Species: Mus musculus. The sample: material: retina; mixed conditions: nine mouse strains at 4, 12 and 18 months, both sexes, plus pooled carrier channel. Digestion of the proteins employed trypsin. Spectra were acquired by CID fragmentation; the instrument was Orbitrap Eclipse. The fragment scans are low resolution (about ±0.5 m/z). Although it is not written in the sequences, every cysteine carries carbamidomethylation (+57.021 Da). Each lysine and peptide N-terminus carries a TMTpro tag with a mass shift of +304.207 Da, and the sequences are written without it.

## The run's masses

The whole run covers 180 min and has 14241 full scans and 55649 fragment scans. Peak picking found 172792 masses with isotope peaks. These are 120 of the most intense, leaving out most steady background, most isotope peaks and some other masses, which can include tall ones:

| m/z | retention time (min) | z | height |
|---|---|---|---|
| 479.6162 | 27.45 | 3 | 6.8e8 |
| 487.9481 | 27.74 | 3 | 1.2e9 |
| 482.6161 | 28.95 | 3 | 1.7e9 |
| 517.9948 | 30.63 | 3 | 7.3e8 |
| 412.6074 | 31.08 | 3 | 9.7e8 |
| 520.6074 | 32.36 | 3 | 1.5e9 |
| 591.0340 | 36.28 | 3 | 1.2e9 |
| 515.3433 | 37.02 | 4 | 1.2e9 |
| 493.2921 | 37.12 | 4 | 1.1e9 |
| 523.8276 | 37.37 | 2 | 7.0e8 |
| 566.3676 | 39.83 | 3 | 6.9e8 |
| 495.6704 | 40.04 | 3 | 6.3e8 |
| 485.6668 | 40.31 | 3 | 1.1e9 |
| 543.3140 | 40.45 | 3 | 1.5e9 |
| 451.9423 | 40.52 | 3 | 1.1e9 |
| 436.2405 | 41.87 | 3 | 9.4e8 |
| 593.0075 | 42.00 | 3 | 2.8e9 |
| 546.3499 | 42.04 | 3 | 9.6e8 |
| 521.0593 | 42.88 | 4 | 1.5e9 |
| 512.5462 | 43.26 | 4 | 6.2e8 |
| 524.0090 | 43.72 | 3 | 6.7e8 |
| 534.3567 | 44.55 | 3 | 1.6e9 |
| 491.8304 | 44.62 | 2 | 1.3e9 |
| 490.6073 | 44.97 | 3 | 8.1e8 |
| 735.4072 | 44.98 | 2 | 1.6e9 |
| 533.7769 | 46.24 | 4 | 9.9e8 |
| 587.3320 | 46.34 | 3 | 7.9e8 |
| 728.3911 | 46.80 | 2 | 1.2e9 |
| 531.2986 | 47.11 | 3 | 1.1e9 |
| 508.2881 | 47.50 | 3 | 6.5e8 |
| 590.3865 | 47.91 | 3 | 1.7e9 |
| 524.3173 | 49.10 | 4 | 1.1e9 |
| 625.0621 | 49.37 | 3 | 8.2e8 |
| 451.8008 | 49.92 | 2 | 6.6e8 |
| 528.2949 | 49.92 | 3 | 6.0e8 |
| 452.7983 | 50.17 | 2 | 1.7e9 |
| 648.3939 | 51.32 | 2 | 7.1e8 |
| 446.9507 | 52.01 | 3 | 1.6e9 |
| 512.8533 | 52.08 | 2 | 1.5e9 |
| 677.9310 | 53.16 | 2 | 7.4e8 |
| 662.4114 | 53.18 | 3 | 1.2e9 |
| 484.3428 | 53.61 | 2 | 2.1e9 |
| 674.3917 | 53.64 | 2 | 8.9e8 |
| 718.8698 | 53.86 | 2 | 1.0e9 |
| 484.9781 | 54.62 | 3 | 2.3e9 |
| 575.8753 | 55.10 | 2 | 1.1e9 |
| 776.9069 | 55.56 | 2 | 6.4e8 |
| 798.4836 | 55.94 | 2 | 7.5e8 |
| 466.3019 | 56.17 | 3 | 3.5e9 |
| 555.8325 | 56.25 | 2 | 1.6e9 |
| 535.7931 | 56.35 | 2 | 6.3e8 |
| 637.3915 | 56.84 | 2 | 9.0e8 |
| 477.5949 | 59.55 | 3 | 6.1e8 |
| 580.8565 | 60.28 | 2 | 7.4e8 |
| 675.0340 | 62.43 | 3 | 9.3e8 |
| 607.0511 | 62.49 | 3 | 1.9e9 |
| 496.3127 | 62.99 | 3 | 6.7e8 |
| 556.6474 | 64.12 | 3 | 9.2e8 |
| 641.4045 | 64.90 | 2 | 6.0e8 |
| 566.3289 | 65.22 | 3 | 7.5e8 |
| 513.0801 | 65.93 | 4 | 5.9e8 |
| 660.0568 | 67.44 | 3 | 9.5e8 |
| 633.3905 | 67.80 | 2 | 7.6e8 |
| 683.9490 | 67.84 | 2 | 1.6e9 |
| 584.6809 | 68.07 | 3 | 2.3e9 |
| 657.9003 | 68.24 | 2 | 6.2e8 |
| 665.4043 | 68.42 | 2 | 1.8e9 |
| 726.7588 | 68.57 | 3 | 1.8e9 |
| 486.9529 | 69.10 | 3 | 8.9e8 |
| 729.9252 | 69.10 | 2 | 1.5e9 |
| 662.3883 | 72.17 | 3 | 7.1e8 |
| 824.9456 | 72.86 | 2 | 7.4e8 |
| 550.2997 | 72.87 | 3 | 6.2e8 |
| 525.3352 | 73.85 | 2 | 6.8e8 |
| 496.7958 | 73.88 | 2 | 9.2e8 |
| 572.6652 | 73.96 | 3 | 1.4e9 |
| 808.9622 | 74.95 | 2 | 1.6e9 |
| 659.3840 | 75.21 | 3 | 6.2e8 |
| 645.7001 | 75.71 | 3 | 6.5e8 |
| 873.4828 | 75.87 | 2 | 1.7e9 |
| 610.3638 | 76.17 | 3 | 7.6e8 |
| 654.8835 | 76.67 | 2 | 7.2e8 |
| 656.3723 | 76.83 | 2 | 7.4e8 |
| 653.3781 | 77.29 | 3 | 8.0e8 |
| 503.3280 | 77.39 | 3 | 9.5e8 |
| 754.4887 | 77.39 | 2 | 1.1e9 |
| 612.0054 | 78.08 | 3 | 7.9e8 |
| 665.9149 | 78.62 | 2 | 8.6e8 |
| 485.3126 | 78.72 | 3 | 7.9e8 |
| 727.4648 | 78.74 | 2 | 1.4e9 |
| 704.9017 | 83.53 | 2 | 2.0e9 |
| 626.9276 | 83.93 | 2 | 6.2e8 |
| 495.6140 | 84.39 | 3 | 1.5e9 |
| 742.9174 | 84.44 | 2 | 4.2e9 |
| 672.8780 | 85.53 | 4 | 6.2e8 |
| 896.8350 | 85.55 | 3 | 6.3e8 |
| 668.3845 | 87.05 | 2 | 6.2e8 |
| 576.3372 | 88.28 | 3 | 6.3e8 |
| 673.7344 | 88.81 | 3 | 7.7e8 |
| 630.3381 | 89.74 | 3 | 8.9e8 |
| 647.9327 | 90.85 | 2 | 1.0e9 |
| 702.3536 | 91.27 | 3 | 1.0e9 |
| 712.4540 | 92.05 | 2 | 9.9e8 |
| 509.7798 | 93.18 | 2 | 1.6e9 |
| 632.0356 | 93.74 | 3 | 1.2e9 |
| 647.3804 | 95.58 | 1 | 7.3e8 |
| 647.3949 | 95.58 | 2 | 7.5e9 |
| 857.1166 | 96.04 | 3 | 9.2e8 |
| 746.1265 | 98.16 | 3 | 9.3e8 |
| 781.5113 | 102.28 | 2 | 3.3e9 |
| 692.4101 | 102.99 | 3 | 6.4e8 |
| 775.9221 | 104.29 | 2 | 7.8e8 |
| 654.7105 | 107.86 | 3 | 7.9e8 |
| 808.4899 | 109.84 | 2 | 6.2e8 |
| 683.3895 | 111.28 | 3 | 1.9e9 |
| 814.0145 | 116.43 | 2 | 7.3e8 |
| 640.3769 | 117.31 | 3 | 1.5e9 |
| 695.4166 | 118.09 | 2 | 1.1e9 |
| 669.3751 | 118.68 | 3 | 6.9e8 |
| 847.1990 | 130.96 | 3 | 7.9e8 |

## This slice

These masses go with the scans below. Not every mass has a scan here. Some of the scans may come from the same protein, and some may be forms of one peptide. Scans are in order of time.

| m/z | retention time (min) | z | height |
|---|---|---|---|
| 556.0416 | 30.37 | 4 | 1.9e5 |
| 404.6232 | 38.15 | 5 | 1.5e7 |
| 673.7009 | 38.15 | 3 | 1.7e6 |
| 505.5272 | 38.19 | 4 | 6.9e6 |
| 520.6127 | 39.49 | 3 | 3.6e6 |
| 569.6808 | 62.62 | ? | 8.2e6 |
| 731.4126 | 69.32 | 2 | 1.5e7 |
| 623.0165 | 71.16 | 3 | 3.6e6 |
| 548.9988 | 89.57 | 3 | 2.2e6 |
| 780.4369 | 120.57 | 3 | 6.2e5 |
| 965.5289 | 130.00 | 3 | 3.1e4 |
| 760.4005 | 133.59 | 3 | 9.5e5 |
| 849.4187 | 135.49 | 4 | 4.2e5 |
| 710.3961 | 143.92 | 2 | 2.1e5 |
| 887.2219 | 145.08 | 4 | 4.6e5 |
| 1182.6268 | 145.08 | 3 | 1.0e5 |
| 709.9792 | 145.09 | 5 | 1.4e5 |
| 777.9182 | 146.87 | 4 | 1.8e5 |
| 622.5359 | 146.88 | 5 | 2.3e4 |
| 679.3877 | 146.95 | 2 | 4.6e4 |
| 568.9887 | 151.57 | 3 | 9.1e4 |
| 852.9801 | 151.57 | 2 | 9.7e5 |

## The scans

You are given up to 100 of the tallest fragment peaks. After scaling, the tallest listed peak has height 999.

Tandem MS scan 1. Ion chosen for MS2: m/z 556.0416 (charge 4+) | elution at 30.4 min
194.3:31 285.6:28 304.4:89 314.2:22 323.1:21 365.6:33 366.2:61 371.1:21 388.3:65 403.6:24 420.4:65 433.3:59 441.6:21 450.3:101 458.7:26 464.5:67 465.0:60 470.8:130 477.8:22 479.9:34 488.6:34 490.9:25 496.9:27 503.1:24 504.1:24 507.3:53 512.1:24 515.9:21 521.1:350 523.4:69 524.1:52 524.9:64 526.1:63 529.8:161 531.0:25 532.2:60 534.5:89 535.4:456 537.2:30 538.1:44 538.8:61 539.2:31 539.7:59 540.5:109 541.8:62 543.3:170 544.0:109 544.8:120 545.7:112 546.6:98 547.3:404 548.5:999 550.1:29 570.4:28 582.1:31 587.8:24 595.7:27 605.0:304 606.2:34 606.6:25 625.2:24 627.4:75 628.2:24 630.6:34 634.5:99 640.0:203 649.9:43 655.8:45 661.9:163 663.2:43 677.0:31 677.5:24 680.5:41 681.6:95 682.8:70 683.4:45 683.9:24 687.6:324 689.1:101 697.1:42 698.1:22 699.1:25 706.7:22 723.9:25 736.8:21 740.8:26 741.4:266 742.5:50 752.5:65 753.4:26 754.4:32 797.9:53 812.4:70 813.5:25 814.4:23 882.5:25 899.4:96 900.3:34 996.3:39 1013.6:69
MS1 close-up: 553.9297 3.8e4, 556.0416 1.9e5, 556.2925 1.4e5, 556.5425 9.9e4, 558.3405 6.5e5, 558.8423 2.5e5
Proposed peptide: DENKLNSANGHEER
How sure: 0.99
Could also be: nothing close
Source protein: RNA-binding protein 39 (Rbm39, Q8VH51)
Ions assigned: y2 = 304.4 | b1 = 420.4 | y3 = 433.3 | y8^2 = 450.3 | b4^2 = 548.5 | y4 = 570.4 | b5^2 = 605.0 | y5 = 627.4 | y5 13C = 628.2 | b6^2 = 661.9 | y6 = 741.4 | y6 13C = 742.5 | y7 = 812.4 | y7 13C = 813.5 | y8 = 899.4 | y8 13C = 900.3 | y9 = 1013.6

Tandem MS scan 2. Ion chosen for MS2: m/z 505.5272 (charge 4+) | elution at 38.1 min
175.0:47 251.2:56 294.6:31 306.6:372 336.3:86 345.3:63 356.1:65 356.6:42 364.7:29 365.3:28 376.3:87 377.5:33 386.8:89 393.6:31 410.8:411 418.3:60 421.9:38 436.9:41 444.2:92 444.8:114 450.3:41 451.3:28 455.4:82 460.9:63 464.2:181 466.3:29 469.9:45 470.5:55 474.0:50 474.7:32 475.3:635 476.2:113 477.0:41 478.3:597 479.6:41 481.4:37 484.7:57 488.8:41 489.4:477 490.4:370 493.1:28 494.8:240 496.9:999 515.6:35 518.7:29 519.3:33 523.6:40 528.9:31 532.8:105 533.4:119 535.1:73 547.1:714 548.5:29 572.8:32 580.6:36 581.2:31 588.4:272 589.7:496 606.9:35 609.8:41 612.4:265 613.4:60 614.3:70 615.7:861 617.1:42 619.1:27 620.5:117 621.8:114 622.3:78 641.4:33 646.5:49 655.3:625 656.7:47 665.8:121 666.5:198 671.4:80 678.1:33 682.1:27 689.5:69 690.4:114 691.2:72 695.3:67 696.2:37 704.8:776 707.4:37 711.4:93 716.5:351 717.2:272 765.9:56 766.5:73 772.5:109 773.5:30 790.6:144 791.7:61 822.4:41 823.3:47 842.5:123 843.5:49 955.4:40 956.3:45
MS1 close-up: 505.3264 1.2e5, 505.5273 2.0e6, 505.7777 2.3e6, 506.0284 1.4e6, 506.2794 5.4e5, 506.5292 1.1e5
Proposed peptide: ALVTTHHLMVHGNER
How sure: 0.99
Could also be: nothing close
Source protein: Clathrin coat assembly protein AP180 (Snap91, Q61548)
Ions assigned: y5^2 = 306.6 | b1 = 376.3 | y10^3 = 410.8 | y3 = 418.3 | b6^2 or b10-18^3 = 464.2 | y4 = 475.3 | y4 13C = 476.2 | y8^2 or y12^3 = 478.3 | b2 = 489.4 | b7^2 = 532.8 | y9^2 = 547.1 | b3 = 588.4 | b8^2 = 589.7 | y5 = 612.4 | y5 13C = 613.4 | y10^2 or b14^3 = 615.7 | b9^2 = 655.3 | y11^2 = 665.8 | b4-18 = 671.4 | b4 = 689.5 | b10^2 = 704.8 | y6 = 711.4 | y12^2 = 716.5 | y13^2 = 765.9 | b5-18 = 772.5 | b5-18 13C = 773.5 | b5 = 790.6 | b5 13C = 791.7 | y7 = 842.5 | y7 13C = 843.5

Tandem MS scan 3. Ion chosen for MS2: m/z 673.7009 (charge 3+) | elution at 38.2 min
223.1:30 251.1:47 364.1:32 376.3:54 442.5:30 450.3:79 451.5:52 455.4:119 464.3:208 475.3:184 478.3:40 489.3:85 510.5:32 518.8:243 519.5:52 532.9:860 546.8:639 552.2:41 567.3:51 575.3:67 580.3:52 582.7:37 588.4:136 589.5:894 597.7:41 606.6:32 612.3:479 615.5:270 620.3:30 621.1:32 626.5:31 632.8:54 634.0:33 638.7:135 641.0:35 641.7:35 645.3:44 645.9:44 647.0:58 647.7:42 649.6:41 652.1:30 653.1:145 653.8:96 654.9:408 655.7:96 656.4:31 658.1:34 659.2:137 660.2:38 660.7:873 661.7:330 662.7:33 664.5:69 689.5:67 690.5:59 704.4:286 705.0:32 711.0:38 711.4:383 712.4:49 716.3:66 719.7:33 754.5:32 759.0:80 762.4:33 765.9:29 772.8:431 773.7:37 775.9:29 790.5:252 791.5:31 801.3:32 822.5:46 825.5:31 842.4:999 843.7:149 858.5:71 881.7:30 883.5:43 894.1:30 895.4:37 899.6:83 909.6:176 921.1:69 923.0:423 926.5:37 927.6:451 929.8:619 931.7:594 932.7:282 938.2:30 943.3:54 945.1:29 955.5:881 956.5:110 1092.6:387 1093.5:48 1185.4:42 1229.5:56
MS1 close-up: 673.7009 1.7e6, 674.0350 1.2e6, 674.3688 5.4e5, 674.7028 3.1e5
Same neutral mass as scan 2, in a different charge state and at about the same time. Recurring here: scan 2's b8^2, b9^2, b10^2, y4, y5, y6, y7 and y9^2.
Proposed peptide: ALVTTHHLMVHGNER
How sure: 0.99
Could also be: nothing close
Source protein: Clathrin coat assembly protein AP180 (Snap91, Q61548)
Ions assigned: b1 = 376.3 | b6-18^2 = 455.4 | b6^2 = 464.3 | y4 = 475.3 | b2 = 489.3 | b7^2 = 532.9 | y9^2 = 546.8 | b3 = 588.4 | b8^2 = 589.5 | y5 = 612.3 | y10^2 = 615.5 | b9^2 = 654.9 | b4 = 689.5 | b10^2 = 704.4 | y6 = 711.4 | y6 13C = 712.4 | b11^2 = 772.8 | b5 = 790.5 | b5 13C = 791.5 | y14^2 = 822.5 | y7 = 842.4 | b13^2 = 858.5 | a6 = 899.6 | b6-18 = 909.6 | b14^2 = 923.0 | b6 = 927.6 | y8 = 955.5 | y8 13C = 956.5 | y9 = 1092.6 | y9 13C = 1093.5

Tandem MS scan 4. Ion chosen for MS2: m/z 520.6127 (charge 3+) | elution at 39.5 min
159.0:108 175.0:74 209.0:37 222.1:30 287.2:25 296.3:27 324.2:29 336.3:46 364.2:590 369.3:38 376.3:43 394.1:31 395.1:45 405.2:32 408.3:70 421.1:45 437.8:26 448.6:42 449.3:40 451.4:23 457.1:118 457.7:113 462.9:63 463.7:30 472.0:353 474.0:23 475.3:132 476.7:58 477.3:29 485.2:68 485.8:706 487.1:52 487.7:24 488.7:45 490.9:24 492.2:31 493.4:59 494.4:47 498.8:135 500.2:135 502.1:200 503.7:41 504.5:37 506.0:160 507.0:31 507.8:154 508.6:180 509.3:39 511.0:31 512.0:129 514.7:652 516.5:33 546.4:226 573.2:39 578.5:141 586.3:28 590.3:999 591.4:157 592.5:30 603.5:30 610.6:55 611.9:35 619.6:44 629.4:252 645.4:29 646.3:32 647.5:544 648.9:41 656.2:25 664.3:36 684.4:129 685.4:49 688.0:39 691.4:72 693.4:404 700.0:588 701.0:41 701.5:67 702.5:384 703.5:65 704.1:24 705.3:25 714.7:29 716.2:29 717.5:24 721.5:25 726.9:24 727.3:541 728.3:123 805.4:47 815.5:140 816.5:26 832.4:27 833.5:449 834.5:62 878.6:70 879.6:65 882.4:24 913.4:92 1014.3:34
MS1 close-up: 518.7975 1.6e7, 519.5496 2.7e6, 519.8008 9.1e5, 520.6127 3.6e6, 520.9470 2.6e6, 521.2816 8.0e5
Proposed peptide: AVATWHANTER
How sure: 0.99
Could also be: nothing close
Source protein: SWI/SNF-related matrix-associated actin-dependent regulator of chromatin subfamily A member 2 (Smarca2, Q6DIC0)
Ions assigned: W immonium = 159.0 | y6^2 = 364.2 | b1 = 376.3 | y3 = 405.2 | y7^2 = 457.1 | b2 = 475.3 | b6^2 = 485.8 | y8-18^2 = 498.8 | y4-17 = 502.1 | y8^2 = 507.8 | p-18^3 = 514.7 | b3 = 546.4 | b8^2 = 578.5 | y5 = 590.3 | y5 13C = 591.4 | b4 = 647.5 | b10-18^2 = 684.4 | b10^2 = 693.4 | y6 = 727.3 | y6 13C = 728.3 | b5-18 = 815.5 | b5-18 13C = 816.5 | b5 = 833.5 | b5 13C = 834.5 | y7 = 913.4

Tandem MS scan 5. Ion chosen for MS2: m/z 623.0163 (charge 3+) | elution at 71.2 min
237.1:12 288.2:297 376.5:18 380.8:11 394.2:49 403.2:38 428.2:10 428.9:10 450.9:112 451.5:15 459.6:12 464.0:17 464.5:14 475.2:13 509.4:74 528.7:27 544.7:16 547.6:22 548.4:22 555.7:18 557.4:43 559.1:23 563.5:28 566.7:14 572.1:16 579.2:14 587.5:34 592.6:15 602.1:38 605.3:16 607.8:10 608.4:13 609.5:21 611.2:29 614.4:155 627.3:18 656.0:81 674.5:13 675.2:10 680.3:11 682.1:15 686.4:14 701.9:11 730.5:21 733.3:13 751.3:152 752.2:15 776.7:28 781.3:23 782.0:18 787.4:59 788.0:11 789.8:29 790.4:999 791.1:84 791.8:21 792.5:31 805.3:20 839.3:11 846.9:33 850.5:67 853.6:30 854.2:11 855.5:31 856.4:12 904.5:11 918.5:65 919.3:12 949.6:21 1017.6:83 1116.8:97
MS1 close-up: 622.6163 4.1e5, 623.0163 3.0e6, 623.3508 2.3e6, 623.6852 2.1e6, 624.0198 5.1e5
Proposed peptide: GENLSLVVHGPGDIR
How sure: 0.99
Could also be: nothing close
Source protein: Sorbitol dehydrogenase (Sord, Q64442)
Ions assigned: y2 = 288.2 | b6-18^2 = 450.9 | b7^2 = 509.4 | y5 = 557.4 | y6 = 614.4 | b10^2 = 656.0 | y7 = 751.3 | y7 13C = 752.2 | b5-18 = 787.4 | b13^2 = 790.4 | b14^2 = 846.9 | y8 = 850.5 | b6 = 918.5 | y9 = 949.6 | b7 = 1017.6 | b8 = 1116.8

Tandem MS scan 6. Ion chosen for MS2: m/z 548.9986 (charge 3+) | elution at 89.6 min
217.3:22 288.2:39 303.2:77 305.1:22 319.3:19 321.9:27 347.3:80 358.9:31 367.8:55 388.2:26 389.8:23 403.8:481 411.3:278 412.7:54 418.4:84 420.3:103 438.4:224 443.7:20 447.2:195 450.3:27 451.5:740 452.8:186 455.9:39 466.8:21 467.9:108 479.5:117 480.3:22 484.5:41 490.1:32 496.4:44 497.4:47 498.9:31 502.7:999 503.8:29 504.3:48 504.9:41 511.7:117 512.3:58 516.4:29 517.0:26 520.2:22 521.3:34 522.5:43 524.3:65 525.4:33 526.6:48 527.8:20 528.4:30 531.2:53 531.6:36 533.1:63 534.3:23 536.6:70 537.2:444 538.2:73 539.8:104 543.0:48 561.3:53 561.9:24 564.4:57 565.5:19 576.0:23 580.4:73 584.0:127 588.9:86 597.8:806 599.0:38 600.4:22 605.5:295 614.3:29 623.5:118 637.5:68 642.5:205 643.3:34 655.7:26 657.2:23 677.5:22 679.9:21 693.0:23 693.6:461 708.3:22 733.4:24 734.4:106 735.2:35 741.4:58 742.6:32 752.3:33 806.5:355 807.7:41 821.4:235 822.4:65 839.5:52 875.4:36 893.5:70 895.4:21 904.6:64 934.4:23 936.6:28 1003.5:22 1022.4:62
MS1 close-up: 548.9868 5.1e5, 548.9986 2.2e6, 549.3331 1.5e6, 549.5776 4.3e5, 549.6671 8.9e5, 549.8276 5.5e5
Proposed peptide: FQIISEATK
How sure: 0.99
Could also be: nothing close
Source protein: Neutral alpha-glucosidase C (Ganc, Q8BVW0)
Ions assigned: b3^2 = 347.3 | b4^2 = 403.8 | y5-18^2 = 411.3 | y5^2 = 420.3 | b5-18^2 = 438.4 | b5^2 = 447.2 | y1 = 451.5 | y6-18^2 = 467.9 | b6-18^2 = 502.7 | b6^2 = 511.7 | b2 = 580.4 | b8^2 or y8^2 = 597.8 | y3-18 = 605.5 | y3 = 623.5 | b3 = 693.6 | b4 = 806.5 | b4 13C = 807.7 | y5 = 839.5 | b5 = 893.5

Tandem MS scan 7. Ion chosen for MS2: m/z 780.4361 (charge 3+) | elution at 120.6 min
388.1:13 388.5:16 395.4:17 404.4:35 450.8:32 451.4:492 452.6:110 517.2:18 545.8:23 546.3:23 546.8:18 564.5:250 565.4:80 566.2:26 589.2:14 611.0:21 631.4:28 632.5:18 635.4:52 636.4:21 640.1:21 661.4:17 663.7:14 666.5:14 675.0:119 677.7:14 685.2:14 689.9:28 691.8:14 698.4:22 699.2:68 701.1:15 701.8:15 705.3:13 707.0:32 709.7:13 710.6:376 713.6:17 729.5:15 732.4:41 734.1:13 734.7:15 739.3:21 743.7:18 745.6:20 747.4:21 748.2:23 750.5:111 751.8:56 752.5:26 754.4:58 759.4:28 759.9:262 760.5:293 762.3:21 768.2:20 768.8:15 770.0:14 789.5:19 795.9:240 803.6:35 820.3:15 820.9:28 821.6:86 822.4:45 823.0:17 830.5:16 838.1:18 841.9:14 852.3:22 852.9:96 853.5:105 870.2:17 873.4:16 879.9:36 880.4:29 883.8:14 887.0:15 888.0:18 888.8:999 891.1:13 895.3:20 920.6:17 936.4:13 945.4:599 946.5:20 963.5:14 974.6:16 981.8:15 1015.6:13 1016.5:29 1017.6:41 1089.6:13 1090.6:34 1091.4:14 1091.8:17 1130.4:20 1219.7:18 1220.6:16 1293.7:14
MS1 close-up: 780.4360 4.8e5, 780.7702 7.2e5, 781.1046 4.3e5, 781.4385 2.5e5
Proposed peptide: not identified

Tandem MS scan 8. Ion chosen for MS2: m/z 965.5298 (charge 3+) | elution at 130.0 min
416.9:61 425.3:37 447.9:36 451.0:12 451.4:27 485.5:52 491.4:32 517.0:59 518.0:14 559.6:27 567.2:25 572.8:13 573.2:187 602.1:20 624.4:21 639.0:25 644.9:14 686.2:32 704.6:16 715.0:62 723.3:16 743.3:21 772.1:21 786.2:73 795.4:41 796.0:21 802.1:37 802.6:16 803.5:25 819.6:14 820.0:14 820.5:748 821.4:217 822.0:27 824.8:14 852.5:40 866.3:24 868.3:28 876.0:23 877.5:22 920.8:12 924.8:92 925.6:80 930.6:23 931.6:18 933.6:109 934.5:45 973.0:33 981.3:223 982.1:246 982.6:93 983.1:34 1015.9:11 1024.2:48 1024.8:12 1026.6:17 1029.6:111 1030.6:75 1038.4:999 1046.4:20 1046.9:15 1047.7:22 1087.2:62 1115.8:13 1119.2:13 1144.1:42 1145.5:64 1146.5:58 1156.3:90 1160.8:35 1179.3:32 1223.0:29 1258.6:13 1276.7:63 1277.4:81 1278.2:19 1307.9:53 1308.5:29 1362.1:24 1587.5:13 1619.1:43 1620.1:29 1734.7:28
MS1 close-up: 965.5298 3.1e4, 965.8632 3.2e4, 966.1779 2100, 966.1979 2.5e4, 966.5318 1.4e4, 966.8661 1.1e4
Proposed peptide: FDHGAEAIMPTIFNLIPNSAK
How sure: 0.99
Could also be: nothing close
Source protein: CLIP-associating protein 1 (Clasp1, Q80TV8)
Ions assigned: b5^2 = 416.9 | y1 = 451.4 | b8^2 = 573.2 | b9^2 = 639.0 | y5-17 = 803.5 | y5 = 820.5 | y5 13C = 821.4 | b14^2 = 924.8 | y6 = 933.6 | y6 13C = 934.5 | b15^2 = 981.3 | b16^2 = 1038.4 | y8 = 1160.8 | b9 = 1276.7 | y9 = 1307.9 | y12 = 1619.1 | y12 13C = 1620.1

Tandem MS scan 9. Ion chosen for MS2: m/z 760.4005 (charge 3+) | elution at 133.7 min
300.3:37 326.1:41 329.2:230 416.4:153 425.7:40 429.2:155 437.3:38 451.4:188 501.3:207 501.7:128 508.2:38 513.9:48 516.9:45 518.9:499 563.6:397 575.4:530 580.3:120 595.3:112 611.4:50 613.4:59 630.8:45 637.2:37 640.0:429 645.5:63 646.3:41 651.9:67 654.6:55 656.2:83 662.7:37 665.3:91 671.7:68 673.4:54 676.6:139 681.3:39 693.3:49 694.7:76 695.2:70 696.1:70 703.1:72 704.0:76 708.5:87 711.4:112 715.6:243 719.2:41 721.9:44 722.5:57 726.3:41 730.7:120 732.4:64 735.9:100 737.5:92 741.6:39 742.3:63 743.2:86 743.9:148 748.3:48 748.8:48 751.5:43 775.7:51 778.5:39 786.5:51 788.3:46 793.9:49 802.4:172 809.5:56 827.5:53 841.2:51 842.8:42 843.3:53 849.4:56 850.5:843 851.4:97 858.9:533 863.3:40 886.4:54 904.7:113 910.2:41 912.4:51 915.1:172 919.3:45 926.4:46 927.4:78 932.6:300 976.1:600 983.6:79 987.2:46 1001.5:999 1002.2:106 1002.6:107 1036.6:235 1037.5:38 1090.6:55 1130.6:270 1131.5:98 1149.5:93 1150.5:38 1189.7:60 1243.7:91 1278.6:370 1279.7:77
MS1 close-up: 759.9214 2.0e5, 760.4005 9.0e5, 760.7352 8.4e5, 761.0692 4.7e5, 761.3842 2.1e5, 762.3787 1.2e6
Proposed peptide: SDETIWLEPEVLFSGPR
How sure: 0.99
Could also be: nothing close
Source protein: Retinoid isomerohydrolase (Rpe65, Q91ZQ5)
Ions assigned: y3 = 329.2 | y9^2 = 501.3 | b6^2 = 518.9 | b7^2 = 575.4 | b8^2 = 640.0 | y12^2 = 715.6 | b4 = 737.5 | b10-18^2 = 743.9 | b11^2 = 802.4 | b5 = 850.5 | b5 13C = 851.4 | b12^2 = 858.9 | b13^2 = 932.6 | b14^2 = 976.1 | y9 = 1001.5 | b6 = 1036.6 | b6 13C = 1037.5 | y10 = 1130.6 | y10 13C = 1131.5 | b7 = 1149.5 | b7 13C = 1150.5 | y11 = 1243.7 | b8 = 1278.6 | b8 13C = 1279.7

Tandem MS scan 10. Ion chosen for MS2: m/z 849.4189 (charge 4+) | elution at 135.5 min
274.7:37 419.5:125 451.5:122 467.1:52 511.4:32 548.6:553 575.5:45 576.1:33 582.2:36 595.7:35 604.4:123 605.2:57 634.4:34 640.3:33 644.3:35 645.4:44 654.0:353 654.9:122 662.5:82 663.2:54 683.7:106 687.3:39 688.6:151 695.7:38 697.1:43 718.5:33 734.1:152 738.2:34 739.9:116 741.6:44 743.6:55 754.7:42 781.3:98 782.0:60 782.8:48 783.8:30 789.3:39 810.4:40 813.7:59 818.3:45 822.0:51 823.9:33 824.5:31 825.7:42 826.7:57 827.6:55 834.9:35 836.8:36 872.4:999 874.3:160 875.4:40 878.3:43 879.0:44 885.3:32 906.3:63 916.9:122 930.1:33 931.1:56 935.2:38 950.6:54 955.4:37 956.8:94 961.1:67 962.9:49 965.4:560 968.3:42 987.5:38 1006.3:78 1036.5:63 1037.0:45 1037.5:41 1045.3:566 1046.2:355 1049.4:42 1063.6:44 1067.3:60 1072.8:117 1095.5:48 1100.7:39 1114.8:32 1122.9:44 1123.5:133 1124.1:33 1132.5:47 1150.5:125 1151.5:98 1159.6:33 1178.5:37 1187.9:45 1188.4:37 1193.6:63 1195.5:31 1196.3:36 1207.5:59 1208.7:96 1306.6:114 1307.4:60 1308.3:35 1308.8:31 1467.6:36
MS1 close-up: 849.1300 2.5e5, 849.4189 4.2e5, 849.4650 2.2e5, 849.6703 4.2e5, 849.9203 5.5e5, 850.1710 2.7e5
Proposed peptide: NPEGGDFEGVCWPGLSSYLDFTNPK
How sure: 0.99
Could also be: nothing close
Source protein: Neutral alpha-glucosidase C (Ganc, Q8BVW0)
Ions assigned: b1 = 419.5 | y1 = 451.5 | y2 = 548.6 | b9^2 = 604.4 | b10^2 = 654.0 | y3 = 662.5 | b11^2 = 734.1 | y13^2 = 872.4 | b6 = 874.3 | b6 13C = 875.4 | y14^2 = 965.4 | y15^2 = 1045.3 | y17^2 = 1123.5 | b8 = 1150.5 | b8 13C = 1151.5 | b9 = 1207.5 | b10 = 1306.6 | b10 13C = 1307.4

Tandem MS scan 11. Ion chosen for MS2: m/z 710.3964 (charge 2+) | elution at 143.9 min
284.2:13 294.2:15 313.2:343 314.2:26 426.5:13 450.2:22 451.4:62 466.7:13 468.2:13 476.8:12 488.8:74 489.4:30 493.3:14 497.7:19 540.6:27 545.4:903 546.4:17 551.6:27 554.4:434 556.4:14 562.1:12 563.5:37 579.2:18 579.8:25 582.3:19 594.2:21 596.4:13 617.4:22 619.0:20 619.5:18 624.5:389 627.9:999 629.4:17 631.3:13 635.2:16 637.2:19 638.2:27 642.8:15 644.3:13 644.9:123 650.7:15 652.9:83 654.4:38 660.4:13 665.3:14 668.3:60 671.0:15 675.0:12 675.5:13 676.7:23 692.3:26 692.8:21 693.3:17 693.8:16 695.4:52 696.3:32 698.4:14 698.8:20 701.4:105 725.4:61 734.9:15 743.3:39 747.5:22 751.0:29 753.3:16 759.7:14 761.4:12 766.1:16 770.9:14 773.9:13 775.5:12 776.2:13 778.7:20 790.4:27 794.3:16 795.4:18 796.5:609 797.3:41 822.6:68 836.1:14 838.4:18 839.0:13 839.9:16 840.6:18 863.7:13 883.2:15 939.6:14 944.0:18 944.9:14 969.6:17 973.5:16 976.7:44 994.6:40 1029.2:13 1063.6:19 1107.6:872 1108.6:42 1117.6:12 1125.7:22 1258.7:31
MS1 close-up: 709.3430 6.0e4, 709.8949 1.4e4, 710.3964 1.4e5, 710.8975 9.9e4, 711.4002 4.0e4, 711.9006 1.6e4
Proposed peptide: YNLTPTIFF
How sure: 0.99
Could also be: nothing close
Source protein: Sorbitol dehydrogenase (Sord, Q64442)
Ions assigned: y2 = 313.2 | a2 = 554.4 | y5 = 624.5 | b3 = 695.4 | p-18^2 = 701.4 | y6 = 725.4 | b4 = 796.5 | b4 13C = 797.3 | b6-18 = 976.7 | b6 = 994.6 | b7 = 1107.6 | b7 13C = 1108.6

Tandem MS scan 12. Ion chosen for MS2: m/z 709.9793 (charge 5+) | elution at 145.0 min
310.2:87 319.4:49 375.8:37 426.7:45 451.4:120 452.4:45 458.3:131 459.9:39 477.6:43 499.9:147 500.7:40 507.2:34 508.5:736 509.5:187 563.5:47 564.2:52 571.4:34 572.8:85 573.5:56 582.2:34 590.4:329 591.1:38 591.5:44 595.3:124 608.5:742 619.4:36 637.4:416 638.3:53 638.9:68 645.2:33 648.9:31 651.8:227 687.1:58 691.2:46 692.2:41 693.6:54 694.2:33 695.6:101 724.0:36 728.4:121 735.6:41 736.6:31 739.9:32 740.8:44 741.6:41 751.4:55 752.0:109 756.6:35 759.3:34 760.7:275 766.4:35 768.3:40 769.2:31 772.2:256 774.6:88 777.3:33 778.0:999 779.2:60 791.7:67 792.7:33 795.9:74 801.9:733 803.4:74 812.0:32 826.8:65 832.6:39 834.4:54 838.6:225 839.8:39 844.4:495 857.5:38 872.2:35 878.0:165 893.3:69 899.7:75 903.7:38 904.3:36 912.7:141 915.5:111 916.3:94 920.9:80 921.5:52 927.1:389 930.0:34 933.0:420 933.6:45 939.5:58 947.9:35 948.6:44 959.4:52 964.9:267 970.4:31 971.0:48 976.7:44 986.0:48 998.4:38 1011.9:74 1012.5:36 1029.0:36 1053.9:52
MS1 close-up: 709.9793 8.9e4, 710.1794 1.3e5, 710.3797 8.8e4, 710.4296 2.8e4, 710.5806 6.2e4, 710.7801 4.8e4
Proposed peptide: GDIPDLTQAPSSLMETLEQHLNTLEGK
How sure: 0.99
Could also be: nothing close
Source protein: Clathrin coat assembly protein AP180 (Snap91, Q61548)
Ions assigned: y1 = 451.4 | y1 13C = 452.4 | b6^2 = 458.3 | y2 = 508.5 | y2 13C = 509.5 | b3 = 590.4 | y8^2 or b9^2 = 608.5 | y3 = 637.4 | y3 13C = 638.3 | y18^3 = 778.0 | y19^3 = 801.9 | y20^3 = 844.4 | y21^3 = 878.0 | b6 = 915.5

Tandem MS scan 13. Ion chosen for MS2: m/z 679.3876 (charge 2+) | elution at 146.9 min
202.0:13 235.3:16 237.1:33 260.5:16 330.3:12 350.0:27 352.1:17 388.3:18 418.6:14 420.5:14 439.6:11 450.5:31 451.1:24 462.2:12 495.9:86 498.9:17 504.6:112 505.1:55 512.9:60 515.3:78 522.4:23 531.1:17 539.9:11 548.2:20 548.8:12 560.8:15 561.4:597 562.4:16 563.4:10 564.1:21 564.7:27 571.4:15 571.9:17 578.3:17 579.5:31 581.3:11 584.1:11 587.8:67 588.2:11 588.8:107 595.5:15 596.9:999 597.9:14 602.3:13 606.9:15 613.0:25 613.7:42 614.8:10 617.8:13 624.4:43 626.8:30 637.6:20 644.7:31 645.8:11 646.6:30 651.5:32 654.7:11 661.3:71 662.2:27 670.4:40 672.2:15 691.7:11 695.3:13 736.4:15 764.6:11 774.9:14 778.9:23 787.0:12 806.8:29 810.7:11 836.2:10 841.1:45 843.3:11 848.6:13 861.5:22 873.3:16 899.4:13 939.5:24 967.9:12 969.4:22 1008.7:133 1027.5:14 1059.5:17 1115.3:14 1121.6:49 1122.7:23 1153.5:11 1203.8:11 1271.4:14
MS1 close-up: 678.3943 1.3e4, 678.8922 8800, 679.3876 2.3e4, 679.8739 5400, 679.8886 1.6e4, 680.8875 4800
Proposed peptide: LIDQSFLAF
How sure: 0.85
Could also be: nothing close
Source protein: TBC1 domain family member 24 (Tbc1d24, Q3UUG6)
Ions assigned: y2 = 237.1 | b3 = 646.6 | p-18^2 = 670.4 | b5 = 861.5 | b6 = 1008.7 | b7 = 1121.6 | b7 13C = 1122.7

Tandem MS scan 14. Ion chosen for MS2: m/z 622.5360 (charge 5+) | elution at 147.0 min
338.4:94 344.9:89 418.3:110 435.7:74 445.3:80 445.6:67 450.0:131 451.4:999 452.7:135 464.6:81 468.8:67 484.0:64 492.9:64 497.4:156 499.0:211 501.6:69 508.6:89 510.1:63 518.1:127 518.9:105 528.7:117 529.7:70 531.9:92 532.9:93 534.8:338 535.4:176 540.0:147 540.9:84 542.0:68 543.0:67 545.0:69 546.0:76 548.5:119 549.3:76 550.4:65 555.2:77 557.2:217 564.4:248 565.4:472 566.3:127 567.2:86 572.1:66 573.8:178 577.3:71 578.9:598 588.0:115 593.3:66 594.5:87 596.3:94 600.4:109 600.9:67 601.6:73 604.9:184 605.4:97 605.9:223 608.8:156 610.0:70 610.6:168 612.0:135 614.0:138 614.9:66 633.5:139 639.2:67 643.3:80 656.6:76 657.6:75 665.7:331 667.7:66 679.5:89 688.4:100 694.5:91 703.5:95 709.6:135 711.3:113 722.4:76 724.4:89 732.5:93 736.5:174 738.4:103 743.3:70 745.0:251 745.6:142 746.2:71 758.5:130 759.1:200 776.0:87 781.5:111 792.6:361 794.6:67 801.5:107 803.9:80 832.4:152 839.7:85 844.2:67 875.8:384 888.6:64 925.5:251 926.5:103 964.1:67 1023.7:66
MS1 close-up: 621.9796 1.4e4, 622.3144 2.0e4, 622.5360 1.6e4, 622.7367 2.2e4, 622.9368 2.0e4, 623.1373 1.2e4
Proposed peptide: ATGATQQDANASSLLDIYSFWLK
How sure: 0.90
Could also be: nothing close
Source protein: EG331392 protein (Gm5124, B2RQA0)
Ions assigned: y1 = 451.4 | y2 = 564.4 | b4 = 605.4 | b5-18 or y8^2 = 688.4 | y12^2 = 888.6

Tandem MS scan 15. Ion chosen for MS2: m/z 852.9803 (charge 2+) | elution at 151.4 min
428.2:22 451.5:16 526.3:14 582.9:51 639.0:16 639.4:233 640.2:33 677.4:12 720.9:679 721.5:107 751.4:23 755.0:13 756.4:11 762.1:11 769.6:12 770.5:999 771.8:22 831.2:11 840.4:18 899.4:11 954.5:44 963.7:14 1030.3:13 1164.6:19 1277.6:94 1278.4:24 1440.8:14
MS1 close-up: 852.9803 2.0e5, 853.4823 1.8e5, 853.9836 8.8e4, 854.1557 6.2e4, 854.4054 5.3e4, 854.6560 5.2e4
Proposed peptide: SATIYNPIIYVF
How sure: 0.90
Could also be: nothing close
Source protein: Medium-wave-sensitive opsin 1 (Opn1mw, O35599)
Ions assigned: y3 = 428.2 | b4 = 677.4 | y6 = 751.4 | b6 = 954.5 | b9 = 1277.6 | b10 = 1440.8

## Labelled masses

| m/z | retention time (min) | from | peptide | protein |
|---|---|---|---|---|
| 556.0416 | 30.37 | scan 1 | DENKLNSANGHEER | Rbm39 |
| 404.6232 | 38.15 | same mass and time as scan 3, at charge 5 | ALVTTHHLMVHGNER | Snap91 |
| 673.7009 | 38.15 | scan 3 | ALVTTHHLMVHGNER | Snap91 |
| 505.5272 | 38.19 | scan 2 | ALVTTHHLMVHGNER | Snap91 |
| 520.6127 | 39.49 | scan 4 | AVATWHANTER | Smarca2 |
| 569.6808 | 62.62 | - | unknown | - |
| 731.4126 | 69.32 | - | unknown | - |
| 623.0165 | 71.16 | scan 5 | GENLSLVVHGPGDIR | Sord |
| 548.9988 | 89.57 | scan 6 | FQIISEATK | Ganc |
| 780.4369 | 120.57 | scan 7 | unknown | - |
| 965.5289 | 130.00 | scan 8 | FDHGAEAIMPTIFNLIPNSAK | Clasp1 |
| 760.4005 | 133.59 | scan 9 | SDETIWLEPEVLFSGPR | Rpe65 |
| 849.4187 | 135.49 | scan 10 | NPEGGDFEGVCWPGLSSYLDFTNPK | Ganc |
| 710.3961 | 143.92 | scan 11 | YNLTPTIFF | Sord |
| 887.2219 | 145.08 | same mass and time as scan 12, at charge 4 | GDIPDLTQAPSSLMETLEQHLNTLEGK | Snap91 |
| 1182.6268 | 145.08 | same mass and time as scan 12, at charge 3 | GDIPDLTQAPSSLMETLEQHLNTLEGK | Snap91 |
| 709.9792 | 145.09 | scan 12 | GDIPDLTQAPSSLMETLEQHLNTLEGK | Snap91 |
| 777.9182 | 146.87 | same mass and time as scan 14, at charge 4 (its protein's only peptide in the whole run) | ATGATQQDANASSLLDIYSFWLK | EG331392 protein (B2RQA0) (rests on one peptide) |
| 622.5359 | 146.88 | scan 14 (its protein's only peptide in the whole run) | ATGATQQDANASSLLDIYSFWLK | EG331392 protein (B2RQA0) (rests on one peptide) |
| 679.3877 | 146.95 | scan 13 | LIDQSFLAF | Tbc1d24 |
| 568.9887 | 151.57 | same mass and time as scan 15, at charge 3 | SATIYNPIIYVF | Opn1mw |
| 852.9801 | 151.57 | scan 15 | SATIYNPIIYVF | Opn1mw |

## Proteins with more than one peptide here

- Scans 2, 3 and 12: 2 peptides of Clathrin coat assembly protein AP180 (Snap91, Q61548). These scans cover residues 78-92 and 262-288 of its 901 residues.
- Scans 5 and 11: 2 peptides of Sorbitol dehydrogenase (Sord, Q64442). These scans cover residues 7-21 and 111-119 of its 357 residues.
- Scans 6 and 10: 2 peptides of Neutral alpha-glucosidase C (Ganc, Q8BVW0). These scans cover residues 59-67 and 445-469 of its 898 residues.